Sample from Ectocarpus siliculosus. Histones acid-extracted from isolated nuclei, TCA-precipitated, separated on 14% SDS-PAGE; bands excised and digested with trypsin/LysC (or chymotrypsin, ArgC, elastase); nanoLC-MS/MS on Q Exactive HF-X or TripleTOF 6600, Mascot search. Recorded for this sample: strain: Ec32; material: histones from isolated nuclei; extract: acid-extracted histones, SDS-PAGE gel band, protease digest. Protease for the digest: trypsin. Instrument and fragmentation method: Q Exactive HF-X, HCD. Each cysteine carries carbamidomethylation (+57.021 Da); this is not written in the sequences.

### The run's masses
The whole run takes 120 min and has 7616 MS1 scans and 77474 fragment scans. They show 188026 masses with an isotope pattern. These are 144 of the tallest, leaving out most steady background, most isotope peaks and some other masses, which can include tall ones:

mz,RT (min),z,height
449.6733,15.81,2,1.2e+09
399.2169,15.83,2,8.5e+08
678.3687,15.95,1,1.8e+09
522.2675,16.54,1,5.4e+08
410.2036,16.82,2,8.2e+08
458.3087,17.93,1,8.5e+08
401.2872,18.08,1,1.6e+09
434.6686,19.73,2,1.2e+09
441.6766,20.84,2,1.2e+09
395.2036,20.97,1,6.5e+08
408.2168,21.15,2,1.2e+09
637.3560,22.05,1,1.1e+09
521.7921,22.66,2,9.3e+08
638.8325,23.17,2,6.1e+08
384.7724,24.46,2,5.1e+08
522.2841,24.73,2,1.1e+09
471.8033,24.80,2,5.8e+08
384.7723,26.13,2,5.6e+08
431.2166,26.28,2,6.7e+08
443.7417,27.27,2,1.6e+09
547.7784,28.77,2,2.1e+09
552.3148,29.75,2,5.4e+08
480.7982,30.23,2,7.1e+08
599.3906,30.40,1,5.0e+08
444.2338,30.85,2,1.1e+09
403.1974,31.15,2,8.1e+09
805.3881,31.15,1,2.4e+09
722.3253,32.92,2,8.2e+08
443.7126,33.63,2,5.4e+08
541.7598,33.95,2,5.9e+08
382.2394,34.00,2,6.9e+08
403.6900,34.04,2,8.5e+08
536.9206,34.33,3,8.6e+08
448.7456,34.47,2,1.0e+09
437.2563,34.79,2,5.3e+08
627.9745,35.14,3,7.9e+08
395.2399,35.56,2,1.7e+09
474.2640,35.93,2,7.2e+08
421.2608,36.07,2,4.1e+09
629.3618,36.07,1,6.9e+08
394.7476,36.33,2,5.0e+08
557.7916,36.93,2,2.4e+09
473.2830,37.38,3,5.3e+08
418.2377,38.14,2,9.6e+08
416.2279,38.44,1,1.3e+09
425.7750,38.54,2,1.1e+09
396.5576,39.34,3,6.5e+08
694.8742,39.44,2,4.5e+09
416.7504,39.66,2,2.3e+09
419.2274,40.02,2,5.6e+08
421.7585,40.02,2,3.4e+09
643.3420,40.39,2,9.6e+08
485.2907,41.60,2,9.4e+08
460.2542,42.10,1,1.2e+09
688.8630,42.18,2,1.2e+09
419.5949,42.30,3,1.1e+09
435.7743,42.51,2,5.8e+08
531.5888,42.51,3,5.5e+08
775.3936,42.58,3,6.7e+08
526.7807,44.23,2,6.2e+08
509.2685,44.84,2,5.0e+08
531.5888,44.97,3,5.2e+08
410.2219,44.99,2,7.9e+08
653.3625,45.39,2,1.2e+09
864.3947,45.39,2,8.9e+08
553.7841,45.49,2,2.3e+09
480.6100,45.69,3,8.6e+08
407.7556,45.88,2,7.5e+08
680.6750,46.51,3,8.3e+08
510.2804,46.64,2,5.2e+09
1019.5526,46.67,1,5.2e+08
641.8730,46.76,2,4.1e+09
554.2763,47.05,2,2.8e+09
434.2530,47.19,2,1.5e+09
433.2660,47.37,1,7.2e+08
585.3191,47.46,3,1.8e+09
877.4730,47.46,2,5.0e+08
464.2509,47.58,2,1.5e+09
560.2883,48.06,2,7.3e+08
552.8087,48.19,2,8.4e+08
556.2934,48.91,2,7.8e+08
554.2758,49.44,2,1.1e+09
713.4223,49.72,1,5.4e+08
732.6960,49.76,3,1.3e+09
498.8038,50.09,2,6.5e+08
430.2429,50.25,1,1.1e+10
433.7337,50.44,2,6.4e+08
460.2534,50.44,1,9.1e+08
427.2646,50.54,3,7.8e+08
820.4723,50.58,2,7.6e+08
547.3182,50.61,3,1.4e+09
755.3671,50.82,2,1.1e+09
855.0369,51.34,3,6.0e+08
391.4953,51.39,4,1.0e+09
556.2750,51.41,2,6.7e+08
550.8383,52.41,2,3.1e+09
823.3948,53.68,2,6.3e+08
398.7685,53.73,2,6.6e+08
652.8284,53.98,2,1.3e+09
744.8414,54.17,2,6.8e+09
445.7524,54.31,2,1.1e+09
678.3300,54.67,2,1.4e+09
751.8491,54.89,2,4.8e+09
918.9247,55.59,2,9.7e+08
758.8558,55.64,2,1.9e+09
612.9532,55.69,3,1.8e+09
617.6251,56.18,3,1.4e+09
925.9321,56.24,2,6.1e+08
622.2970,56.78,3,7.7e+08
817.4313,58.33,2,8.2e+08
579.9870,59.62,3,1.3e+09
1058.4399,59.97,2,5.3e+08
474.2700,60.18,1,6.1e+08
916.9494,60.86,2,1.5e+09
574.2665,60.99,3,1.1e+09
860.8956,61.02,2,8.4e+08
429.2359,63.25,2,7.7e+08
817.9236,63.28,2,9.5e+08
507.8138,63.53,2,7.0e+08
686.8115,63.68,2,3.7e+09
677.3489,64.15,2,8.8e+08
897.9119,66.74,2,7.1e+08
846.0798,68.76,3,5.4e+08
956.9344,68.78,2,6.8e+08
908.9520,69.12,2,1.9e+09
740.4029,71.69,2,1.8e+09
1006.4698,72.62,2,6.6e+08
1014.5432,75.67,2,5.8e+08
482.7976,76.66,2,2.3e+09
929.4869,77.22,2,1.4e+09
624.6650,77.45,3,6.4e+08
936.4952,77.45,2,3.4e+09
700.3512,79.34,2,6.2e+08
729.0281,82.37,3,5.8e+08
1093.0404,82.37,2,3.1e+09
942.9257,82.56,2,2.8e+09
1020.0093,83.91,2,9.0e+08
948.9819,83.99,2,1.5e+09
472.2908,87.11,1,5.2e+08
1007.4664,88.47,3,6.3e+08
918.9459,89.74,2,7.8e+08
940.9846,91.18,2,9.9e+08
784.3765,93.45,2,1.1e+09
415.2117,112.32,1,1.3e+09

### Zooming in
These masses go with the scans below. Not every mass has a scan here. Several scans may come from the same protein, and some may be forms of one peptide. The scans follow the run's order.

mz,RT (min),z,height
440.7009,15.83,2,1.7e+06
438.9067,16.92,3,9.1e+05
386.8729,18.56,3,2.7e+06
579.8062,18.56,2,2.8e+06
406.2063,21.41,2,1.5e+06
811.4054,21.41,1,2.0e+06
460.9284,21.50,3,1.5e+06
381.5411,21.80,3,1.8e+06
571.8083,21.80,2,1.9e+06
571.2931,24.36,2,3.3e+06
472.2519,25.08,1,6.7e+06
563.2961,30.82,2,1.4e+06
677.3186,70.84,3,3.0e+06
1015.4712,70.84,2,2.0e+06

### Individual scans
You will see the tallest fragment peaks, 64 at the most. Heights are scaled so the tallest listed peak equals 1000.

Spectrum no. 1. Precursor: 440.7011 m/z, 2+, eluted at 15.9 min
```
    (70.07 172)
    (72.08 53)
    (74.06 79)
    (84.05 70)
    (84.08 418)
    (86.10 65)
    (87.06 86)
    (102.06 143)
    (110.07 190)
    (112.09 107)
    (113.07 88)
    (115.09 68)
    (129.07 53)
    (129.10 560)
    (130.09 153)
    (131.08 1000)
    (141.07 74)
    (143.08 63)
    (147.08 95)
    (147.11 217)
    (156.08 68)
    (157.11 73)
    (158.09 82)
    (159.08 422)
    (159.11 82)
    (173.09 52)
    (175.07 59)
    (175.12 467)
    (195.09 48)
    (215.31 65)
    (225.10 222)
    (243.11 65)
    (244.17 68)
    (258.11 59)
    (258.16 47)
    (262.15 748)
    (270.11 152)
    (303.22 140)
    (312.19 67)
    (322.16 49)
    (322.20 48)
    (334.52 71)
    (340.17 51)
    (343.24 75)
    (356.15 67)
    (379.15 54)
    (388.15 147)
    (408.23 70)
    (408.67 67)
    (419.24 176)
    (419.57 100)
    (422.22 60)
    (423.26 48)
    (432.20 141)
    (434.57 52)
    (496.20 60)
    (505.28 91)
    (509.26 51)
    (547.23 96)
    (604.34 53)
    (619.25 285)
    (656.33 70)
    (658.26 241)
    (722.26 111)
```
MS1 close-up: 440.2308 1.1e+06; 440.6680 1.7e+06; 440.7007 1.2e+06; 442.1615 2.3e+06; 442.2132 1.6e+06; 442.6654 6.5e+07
Peptide: no confident match

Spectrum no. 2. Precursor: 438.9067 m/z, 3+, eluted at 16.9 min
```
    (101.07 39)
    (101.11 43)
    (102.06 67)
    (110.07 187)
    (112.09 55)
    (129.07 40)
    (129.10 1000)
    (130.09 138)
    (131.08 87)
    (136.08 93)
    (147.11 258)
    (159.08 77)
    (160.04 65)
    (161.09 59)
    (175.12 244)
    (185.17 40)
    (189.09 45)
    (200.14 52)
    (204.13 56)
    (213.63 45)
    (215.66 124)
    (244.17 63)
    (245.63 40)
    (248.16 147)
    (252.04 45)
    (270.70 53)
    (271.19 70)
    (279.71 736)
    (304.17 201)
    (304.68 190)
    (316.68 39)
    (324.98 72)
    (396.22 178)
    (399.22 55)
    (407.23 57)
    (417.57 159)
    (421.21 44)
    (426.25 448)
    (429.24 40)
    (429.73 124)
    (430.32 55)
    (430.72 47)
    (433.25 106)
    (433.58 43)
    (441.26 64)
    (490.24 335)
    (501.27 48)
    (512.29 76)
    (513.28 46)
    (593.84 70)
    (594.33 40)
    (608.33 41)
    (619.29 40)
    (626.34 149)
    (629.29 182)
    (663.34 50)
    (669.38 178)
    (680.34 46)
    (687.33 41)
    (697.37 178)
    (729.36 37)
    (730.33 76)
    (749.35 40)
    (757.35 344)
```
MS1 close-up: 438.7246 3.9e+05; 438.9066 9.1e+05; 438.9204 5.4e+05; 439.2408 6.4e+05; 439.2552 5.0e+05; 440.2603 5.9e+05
Peptide: RQGVANAKPAM(ox)R (80%); another sequence or form (20%)
Interpreted peaks: imm. Q = 101.07, imm. K = 101.11, imm. R-NH3 = 112.09, y1 = 175.12, y4-CH4SO 2+ = 213.63, y4 2+ = 245.63, parent-CH4SO 3+ = 417.57, y4-CH4SO = 426.25, b4 = 441.26, y4 = 490.24, b5 = 512.29, b6 = 626.34, a7 = 669.38, b7-NH3 = 680.34, b7 = 697.37

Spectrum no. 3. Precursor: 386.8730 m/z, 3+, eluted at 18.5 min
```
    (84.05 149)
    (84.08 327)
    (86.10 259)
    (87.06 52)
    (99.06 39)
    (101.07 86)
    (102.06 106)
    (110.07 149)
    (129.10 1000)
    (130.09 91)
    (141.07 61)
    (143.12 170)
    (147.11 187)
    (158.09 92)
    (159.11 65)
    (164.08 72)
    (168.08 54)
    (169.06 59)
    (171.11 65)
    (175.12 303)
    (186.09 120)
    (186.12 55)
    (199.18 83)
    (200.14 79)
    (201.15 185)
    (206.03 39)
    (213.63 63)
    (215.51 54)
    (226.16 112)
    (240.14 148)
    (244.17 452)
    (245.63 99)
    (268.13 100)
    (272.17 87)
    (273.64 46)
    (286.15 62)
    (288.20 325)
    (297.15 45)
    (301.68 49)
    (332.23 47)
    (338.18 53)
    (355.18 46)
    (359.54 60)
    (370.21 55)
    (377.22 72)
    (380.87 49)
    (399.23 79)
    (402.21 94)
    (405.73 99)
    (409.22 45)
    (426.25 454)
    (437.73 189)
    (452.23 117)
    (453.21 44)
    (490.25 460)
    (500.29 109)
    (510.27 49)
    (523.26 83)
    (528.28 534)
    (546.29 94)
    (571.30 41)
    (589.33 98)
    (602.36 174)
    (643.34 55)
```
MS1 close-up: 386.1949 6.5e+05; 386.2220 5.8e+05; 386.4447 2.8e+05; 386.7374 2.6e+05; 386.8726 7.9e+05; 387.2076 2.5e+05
Peptide: QGVANAKPAM(ox)R (99%)
Interpreted peaks: imm. Q-NH3 = 84.05, imm. K-NH3 = 84.08, imm. N = 87.06, a1 = 101.07, a2 = 158.09, b2-H2O = 168.08, b2-NH3 = 169.06, y1 = 175.12, b2 = 186.09, y4-CH4SO 2+ = 213.63, y4 2+ = 245.63, b3-NH3 = 268.13, b4-H2O = 338.18, y7-CH4SO 2+ = 370.21, parent-H2O 3+ = 380.87, y7 2+ = 402.21, y8-CH4SO 2+ = 405.73, y4-CH4SO = 426.25, y8 2+ = 437.73, b5-H2O = 452.23, b5-NH3 = 453.21, y4 = 490.25, b6-H2O = 523.26

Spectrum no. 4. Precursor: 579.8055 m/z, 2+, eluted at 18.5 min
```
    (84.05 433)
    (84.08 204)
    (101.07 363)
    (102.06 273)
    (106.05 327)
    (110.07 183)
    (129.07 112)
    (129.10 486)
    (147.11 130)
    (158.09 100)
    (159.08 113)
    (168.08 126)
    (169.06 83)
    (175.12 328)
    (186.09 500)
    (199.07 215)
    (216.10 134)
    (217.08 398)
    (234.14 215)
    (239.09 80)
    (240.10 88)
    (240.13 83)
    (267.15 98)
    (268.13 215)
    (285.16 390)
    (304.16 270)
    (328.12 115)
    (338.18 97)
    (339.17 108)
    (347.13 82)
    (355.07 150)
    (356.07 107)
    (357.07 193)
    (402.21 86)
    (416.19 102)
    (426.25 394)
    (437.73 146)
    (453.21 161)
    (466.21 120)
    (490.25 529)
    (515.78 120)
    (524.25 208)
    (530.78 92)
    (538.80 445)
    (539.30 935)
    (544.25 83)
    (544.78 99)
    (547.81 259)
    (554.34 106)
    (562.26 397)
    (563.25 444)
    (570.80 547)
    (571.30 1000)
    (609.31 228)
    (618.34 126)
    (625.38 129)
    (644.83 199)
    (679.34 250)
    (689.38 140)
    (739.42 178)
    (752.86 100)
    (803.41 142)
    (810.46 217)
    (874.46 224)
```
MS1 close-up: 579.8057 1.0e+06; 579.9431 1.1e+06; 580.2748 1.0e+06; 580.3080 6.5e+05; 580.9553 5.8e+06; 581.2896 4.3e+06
The same neutral mass as scan 3, in a different charge state and at about the same time. The peaks in common include that scan's b2, y1, y4, y7 2+ and y8 2+.
Peptide: QGVANAKPAM(ox)R (99%)
Interpreted peaks: imm. Q-NH3 = 84.05, imm. K-NH3 = 84.08, a1 = 101.07, a2 = 158.09, b2-H2O = 168.08, b2-NH3 = 169.06, y1 = 175.12, b2 = 186.09, b3-H2O = 267.15, b3-NH3 = 268.13, b3 = 285.16, b4-H2O = 338.18, b4-NH3 = 339.17, y7 2+ = 402.21, y4-CH4SO = 426.25, y8 2+ = 437.73, b5-NH3 = 453.21, y4 = 490.25, y10 2+ = 515.78, b6-NH3 = 524.25, parent-CH4SO 2+ = 547.81, y5-CH4SO = 554.34, parent-H2O 2+ = 570.80, parent-NH3 2+ = 571.30, y5 = 618.34, y6 = 689.38, y7-CH4SO = 739.42, y8-CH4SO = 810.46, y8 = 874.46

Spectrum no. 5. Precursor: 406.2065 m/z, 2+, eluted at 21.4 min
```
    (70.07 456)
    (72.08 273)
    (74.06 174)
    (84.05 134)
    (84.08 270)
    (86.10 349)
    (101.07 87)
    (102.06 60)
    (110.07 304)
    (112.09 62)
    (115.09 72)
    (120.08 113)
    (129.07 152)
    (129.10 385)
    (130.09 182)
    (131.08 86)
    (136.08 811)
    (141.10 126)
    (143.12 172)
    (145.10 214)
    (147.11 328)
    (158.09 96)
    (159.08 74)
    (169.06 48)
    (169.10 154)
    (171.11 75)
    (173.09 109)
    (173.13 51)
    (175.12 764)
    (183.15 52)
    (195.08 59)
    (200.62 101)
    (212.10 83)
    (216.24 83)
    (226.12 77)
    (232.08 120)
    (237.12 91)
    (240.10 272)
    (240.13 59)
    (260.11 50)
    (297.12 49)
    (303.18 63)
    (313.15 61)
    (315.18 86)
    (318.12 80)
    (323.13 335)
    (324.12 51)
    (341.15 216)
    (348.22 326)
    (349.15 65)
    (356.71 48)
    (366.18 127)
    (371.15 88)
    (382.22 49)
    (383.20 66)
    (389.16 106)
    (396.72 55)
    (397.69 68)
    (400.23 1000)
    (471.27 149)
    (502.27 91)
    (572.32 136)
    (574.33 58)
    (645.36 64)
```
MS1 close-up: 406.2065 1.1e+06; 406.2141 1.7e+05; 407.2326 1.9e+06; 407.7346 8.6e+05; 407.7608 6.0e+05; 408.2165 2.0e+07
Peptide: (pyro)-QQTAPQR (99%)
Interpreted peaks: imm. P = 70.07, imm. T = 74.06, a1 = 84.05, imm. Q = 101.07, imm. R-NH3 = 112.09, y1-NH3 = 158.09, y1 = 175.12, a2 = 212.10, b2 = 240.10, y2 = 303.18, a3 = 313.15, b3-H2O = 323.13, b3-NH3 = 324.12, b3 = 341.15, y3-NH3 = 383.20, parent-NH3 2+ = 397.69, y3 = 400.23, y4 = 471.27, y5 = 572.32

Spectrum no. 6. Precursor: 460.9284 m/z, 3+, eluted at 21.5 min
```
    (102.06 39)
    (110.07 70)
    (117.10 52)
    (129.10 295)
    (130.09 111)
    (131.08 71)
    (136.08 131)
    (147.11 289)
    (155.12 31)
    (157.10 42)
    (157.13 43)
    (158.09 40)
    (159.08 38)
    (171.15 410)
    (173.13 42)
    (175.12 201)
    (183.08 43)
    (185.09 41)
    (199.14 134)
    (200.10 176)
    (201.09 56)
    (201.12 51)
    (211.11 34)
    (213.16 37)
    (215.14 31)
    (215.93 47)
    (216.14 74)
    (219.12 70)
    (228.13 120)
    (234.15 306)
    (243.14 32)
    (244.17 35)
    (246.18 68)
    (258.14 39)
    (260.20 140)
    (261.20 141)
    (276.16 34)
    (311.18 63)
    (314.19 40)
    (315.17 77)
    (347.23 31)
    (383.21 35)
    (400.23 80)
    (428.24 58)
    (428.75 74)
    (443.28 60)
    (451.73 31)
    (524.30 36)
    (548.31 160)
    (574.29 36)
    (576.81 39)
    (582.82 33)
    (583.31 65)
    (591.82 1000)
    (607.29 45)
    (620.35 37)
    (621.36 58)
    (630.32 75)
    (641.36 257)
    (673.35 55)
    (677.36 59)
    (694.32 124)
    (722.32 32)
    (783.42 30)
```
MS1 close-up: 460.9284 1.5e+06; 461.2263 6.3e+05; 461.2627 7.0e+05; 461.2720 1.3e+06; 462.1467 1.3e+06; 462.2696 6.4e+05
Peptide: VVSPR(me)QQTAPQR (35%); another sequence or form (65%)
Interpreted peaks: y1-NH3 = 158.09, a2 = 171.15, y1 = 175.12, b2 = 199.14, y3-NH3 = 383.21, y3 = 400.23, y9 2+ = 548.31, y10-H2O 2+ = 582.82, y10-NH3 2+ = 583.31, y10 2+ = 591.82, y11 2+ = 641.36

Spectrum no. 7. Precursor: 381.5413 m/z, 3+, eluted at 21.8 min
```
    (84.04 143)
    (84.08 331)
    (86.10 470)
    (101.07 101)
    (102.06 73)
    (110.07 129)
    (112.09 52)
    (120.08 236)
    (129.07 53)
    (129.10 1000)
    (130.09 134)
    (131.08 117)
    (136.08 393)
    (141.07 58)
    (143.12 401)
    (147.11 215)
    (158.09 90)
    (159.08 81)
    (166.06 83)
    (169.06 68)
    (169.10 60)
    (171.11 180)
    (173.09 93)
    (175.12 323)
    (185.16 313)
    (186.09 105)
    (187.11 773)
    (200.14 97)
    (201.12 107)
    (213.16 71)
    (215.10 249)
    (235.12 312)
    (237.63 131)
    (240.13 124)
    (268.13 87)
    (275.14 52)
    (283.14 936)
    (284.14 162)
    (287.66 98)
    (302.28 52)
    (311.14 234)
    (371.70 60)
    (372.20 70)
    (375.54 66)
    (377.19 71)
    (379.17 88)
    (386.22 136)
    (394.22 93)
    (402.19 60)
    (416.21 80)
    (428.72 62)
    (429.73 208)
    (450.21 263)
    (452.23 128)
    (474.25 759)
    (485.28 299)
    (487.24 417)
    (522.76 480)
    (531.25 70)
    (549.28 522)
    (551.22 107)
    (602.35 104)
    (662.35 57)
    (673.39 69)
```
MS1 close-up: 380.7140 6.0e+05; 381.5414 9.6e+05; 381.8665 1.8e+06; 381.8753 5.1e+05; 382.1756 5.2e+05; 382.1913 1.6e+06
Relative to scan 4, the neutral mass is about 15.99 Da lighter. Recurring here: scan 4's b2 and y1. Moved by the same mass, divided by the ion's charge: that scan's y4 to 474.25, y5 to 602.35, y7 2+ to 394.22, y8 2+ to 429.73.
Peptide: QGVANAKPAMR (99%)
Interpreted peaks: imm. Q-NH3 = 84.04, imm. K-NH3 = 84.08, a1 = 101.07, imm. R-NH3 = 112.09, a2 = 158.09, b2-NH3 = 169.06, y1 = 175.12, b2 = 186.09, y4 2+ = 237.63, b3-NH3 = 268.13, parent-H2O 3+ = 375.54, y3 = 377.19, y7 2+ = 394.22, y8 2+ = 429.73, b5-H2O = 452.23, y4 = 474.25, y5 = 602.35

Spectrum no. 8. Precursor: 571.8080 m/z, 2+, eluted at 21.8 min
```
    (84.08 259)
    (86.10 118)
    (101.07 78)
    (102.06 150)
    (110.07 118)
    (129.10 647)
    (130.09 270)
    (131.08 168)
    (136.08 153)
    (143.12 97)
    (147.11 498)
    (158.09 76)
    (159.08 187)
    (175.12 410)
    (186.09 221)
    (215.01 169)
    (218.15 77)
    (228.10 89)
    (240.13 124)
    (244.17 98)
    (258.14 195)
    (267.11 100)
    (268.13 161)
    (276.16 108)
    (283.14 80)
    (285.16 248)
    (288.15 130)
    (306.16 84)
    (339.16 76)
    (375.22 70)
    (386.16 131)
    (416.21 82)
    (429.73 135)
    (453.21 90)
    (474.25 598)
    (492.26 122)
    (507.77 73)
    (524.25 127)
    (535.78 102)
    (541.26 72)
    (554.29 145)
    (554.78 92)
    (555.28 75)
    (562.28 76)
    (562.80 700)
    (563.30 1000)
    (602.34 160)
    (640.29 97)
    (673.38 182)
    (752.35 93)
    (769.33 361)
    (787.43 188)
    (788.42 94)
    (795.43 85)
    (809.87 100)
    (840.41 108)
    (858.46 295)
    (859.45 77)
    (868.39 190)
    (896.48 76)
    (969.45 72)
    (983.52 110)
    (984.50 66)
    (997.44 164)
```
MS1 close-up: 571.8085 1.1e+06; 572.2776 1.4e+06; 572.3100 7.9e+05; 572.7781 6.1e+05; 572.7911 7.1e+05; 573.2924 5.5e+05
Same neutral mass as scan 7, at another charge and at about the same time. Shared peaks include scan 7's b2, y1, y4, y5 and y8 2+.
Peptide: QGVANAKPAMR (99%)
Interpreted peaks: imm. K-NH3 = 84.08, a1 = 101.07, a2 = 158.09, y1 = 175.12, b2 = 186.09, b3-NH3 = 268.13, b3 = 285.16, y2-H2O = 288.15, y2 = 306.16, b4-NH3 = 339.16, y8 2+ = 429.73, b5-NH3 = 453.21, y4 = 474.25, b6-NH3 = 524.25, parent-H2O 2+ = 562.80, parent-NH3 2+ = 563.30, y5 = 602.34, y6 = 673.38, y7 = 787.43, y8 = 858.46

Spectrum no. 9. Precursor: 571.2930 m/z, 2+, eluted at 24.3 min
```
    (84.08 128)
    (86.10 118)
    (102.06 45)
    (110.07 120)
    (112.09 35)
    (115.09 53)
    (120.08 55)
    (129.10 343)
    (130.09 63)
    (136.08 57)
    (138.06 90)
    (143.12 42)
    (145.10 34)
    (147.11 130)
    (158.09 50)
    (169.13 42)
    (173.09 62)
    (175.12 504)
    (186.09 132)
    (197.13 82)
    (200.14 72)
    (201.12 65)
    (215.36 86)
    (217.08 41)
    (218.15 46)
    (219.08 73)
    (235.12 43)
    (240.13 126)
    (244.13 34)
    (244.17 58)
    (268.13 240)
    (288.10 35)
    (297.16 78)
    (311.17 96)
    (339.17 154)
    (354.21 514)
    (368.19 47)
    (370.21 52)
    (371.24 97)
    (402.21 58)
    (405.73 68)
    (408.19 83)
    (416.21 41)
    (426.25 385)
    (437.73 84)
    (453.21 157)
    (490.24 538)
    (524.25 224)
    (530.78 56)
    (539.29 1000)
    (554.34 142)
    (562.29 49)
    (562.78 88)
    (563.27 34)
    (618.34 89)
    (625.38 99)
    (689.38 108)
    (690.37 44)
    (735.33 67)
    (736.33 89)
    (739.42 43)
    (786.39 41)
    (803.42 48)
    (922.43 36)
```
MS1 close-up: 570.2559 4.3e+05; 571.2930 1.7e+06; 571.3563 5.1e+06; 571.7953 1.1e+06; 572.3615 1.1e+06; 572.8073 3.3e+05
Against scan 4, the neutral mass is about 17.03 Da lighter. Recurring here: scan 4's y1, y4, y5, y6, y7 2+ and y8 2+. Shifted by that mass: that scan's b3 to 268.13.
Peptide: (pyro)-QGVANAKPAM(ox)R (99%)
Interpreted peaks: imm. K-NH3 = 84.08, imm. R-NH3 = 112.09, y1-NH3 = 158.09, y1 = 175.12, a3 = 240.13, b3 = 268.13, a4 = 311.17, b4 = 339.17, y7-CH4SO 2+ = 370.21, y7 2+ = 402.21, y8-CH4SO 2+ = 405.73, y4-CH4SO = 426.25, y8 2+ = 437.73, b5 = 453.21, y4 = 490.24, b6 = 524.25, parent-CH4SO 2+ = 539.29, y5-CH4SO = 554.34, parent-H2O 2+ = 562.29, parent-NH3 2+ = 562.78, y5 = 618.34, y6-CH4SO = 625.38, y6 = 689.38, y7-CH4SO = 739.42, y7-NH3 = 786.39, y7 = 803.42

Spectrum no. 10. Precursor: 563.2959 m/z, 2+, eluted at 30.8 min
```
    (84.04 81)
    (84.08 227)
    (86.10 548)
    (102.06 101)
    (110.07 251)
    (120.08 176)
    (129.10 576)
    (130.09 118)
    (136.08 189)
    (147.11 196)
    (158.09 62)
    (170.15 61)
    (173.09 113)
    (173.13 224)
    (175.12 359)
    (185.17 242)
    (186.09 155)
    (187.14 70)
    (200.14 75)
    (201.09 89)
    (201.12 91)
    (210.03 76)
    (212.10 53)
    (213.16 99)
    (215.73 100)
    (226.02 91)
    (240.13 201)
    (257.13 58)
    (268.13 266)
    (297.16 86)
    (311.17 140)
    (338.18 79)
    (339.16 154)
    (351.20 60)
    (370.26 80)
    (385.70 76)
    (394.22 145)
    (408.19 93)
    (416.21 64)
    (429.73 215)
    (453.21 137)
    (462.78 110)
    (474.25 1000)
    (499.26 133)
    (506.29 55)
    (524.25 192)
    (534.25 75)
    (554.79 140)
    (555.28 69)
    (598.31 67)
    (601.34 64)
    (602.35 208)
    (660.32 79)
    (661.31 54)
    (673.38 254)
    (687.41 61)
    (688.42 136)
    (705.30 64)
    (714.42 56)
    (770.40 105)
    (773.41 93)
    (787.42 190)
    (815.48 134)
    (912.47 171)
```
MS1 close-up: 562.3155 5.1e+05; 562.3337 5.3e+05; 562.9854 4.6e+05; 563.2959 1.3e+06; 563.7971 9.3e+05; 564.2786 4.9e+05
Compared with scan 9, the neutral mass is about 15.99 Da lighter. Recurring here: scan 9's b3, b4, b5, b6 and y1. Shifted by that mass, divided by the ion's charge: that scan's y4 to 474.25, y5 to 602.35, y6 to 673.38, y7 to 787.42, y7 2+ to 394.22.
Peptide: (pyro)-QGVANAKPAMR (99%)
Interpreted peaks: a1 = 84.04, imm. K-NH3 = 84.08, y1-NH3 = 158.09, y1 = 175.12, int. AN = 186.09, int. AK = 200.14, a3 = 240.13, int. ANA = 257.13, b3 = 268.13, a4 = 311.17, b4 = 339.16, y7-NH3 2+ = 385.70, y7 2+ = 394.22, y8 2+ = 429.73, b5 = 453.21, y4 = 474.25, y10-NH3 2+ = 499.26, b6 = 524.25, y5 = 602.35, y6 = 673.38, y7-NH3 = 770.40, y7 = 787.42

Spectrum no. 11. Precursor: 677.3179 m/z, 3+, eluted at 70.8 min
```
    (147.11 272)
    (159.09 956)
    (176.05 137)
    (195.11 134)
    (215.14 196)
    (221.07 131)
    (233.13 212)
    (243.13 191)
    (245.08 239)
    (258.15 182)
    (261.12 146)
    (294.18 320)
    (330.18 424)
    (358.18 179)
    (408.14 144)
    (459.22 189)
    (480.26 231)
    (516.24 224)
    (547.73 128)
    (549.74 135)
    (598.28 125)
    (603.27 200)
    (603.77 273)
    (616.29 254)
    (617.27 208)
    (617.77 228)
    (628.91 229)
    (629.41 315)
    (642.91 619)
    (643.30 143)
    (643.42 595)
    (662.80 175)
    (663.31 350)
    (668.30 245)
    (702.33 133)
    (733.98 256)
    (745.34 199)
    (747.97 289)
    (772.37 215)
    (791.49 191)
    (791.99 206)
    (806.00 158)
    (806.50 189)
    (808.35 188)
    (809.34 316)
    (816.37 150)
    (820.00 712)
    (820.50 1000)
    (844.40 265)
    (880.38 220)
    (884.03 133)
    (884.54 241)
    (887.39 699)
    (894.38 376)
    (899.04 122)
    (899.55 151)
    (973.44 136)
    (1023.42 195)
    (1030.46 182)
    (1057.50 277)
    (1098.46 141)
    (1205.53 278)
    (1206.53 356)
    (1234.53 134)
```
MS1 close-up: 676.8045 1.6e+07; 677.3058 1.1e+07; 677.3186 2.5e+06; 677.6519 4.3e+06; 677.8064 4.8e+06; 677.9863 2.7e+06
Peptide: AAKETDLDEGLDEYWFK (99%)
Interpreted peaks: y1 = 147.11, imm. W = 159.09, y2 = 294.18, int. DEY = 408.14, y3 = 480.26, b6-H2O = 598.28, b6 = 616.29, y5 = 772.37, b8 = 844.40, y6 = 887.39, b9 = 973.44, b10 = 1030.46, y8 = 1057.50

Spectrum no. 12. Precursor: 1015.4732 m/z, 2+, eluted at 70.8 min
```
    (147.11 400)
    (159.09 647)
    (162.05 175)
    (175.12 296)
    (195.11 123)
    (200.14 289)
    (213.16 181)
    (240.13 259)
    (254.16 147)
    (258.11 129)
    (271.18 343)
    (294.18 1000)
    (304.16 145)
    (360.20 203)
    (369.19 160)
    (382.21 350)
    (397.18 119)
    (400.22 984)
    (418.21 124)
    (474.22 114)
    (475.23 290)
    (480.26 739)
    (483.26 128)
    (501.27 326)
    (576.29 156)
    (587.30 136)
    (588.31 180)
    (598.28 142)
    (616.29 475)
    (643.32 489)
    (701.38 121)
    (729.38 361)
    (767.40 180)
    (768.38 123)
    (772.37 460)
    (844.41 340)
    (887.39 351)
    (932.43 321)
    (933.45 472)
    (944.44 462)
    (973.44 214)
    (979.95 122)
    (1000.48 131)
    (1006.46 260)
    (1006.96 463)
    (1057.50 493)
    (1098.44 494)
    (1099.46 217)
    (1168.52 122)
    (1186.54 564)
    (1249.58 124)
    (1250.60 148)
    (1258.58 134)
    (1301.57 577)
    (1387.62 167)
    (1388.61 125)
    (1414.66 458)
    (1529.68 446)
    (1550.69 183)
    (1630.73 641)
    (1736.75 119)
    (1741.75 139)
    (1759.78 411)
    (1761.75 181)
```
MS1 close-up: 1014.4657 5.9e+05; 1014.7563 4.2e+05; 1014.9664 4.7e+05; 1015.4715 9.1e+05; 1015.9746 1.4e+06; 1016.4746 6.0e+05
Same neutral mass as scan 11, in a different charge state and at about the same time. Shared peaks include that scan's b8, b9, y1, y2, y3, y5, y6 and y8.
Peptide: AAKETDLDEGLDEYWFK (99%)
Interpreted peaks: y1 = 147.11, imm. W = 159.09, int. AK = 200.14, b3 = 271.18, y2 = 294.18, b4-H2O = 382.21, b4 = 400.22, int. KETD = 474.22, y3 = 480.26, b5-H2O = 483.26, b5 = 501.27, b6-H2O = 598.28, b6 = 616.29, y4 = 643.32, a7 = 701.38, b7 = 729.38, y5 = 772.37, b8 = 844.41, y6 = 887.39, y15 2+ = 944.44, b9 = 973.44, y16 2+ = 979.95, y7 = 1000.48, parent-H2O 2+ = 1006.46, parent-NH3 2+ = 1006.96, y8 = 1057.50, y9 = 1186.54, b12 = 1258.58, y10 = 1301.57, b13 = 1387.62, y11 = 1414.66, y12 = 1529.68, b14 = 1550.69, y13 = 1630.73, y14-H2O = 1741.75, y14 = 1759.78

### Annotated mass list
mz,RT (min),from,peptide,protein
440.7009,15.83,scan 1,unassigned,-
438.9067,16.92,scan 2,RQGVANAKPAM(ox)R (uncertain),"Chromatin target of PRMT1 protein C-terminal domain-containing protein (D7FLE1), if the peptide is right"
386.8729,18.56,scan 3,QGVANAKPAM(ox)R,Chromatin target of PRMT1 protein C-terminal domain-containing protein (D7FLE1)
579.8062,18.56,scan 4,QGVANAKPAM(ox)R,Chromatin target of PRMT1 protein C-terminal domain-containing protein (D7FLE1)
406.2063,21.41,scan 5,(pyro)-QQTAPQR,Chromatin target of PRMT1 protein C-terminal domain-containing protein (D7FLE1)
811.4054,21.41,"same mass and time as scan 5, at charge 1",(pyro)-QQTAPQR,Chromatin target of PRMT1 protein C-terminal domain-containing protein (D7FLE1)
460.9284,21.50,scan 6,VVSPR(me)QQTAPQR (only a guess),"Chromatin target of PRMT1 protein C-terminal domain-containing protein (D7FLE1), if the peptide is right"
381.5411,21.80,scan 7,QGVANAKPAMR,Chromatin target of PRMT1 protein C-terminal domain-containing protein (D7FLE1)
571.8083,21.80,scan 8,QGVANAKPAMR,Chromatin target of PRMT1 protein C-terminal domain-containing protein (D7FLE1)
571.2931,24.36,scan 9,(pyro)-QGVANAKPAM(ox)R,Chromatin target of PRMT1 protein C-terminal domain-containing protein (D7FLE1)
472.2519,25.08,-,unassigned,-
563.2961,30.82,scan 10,(pyro)-QGVANAKPAMR,Chromatin target of PRMT1 protein C-terminal domain-containing protein (D7FLE1)
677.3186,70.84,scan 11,AAKETDLDEGLDEYWFK,Chromatin target of PRMT1 protein C-terminal domain-containing protein (D7FLE1)
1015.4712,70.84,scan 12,AAKETDLDEGLDEYWFK,Chromatin target of PRMT1 protein C-terminal domain-containing protein (D7FLE1)

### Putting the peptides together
- Scans 3, 4, 5, 7, 8, 9, 10, 11 and 12: 3 peptides of Chromatin target of PRMT1 protein C-terminal domain-containing protein (Esi_0159_0036, D7FLE1). These scans cover residues 40-50, 61-67 and 153-169 of its 227 residues. Scans 2 and 6 may belong here too.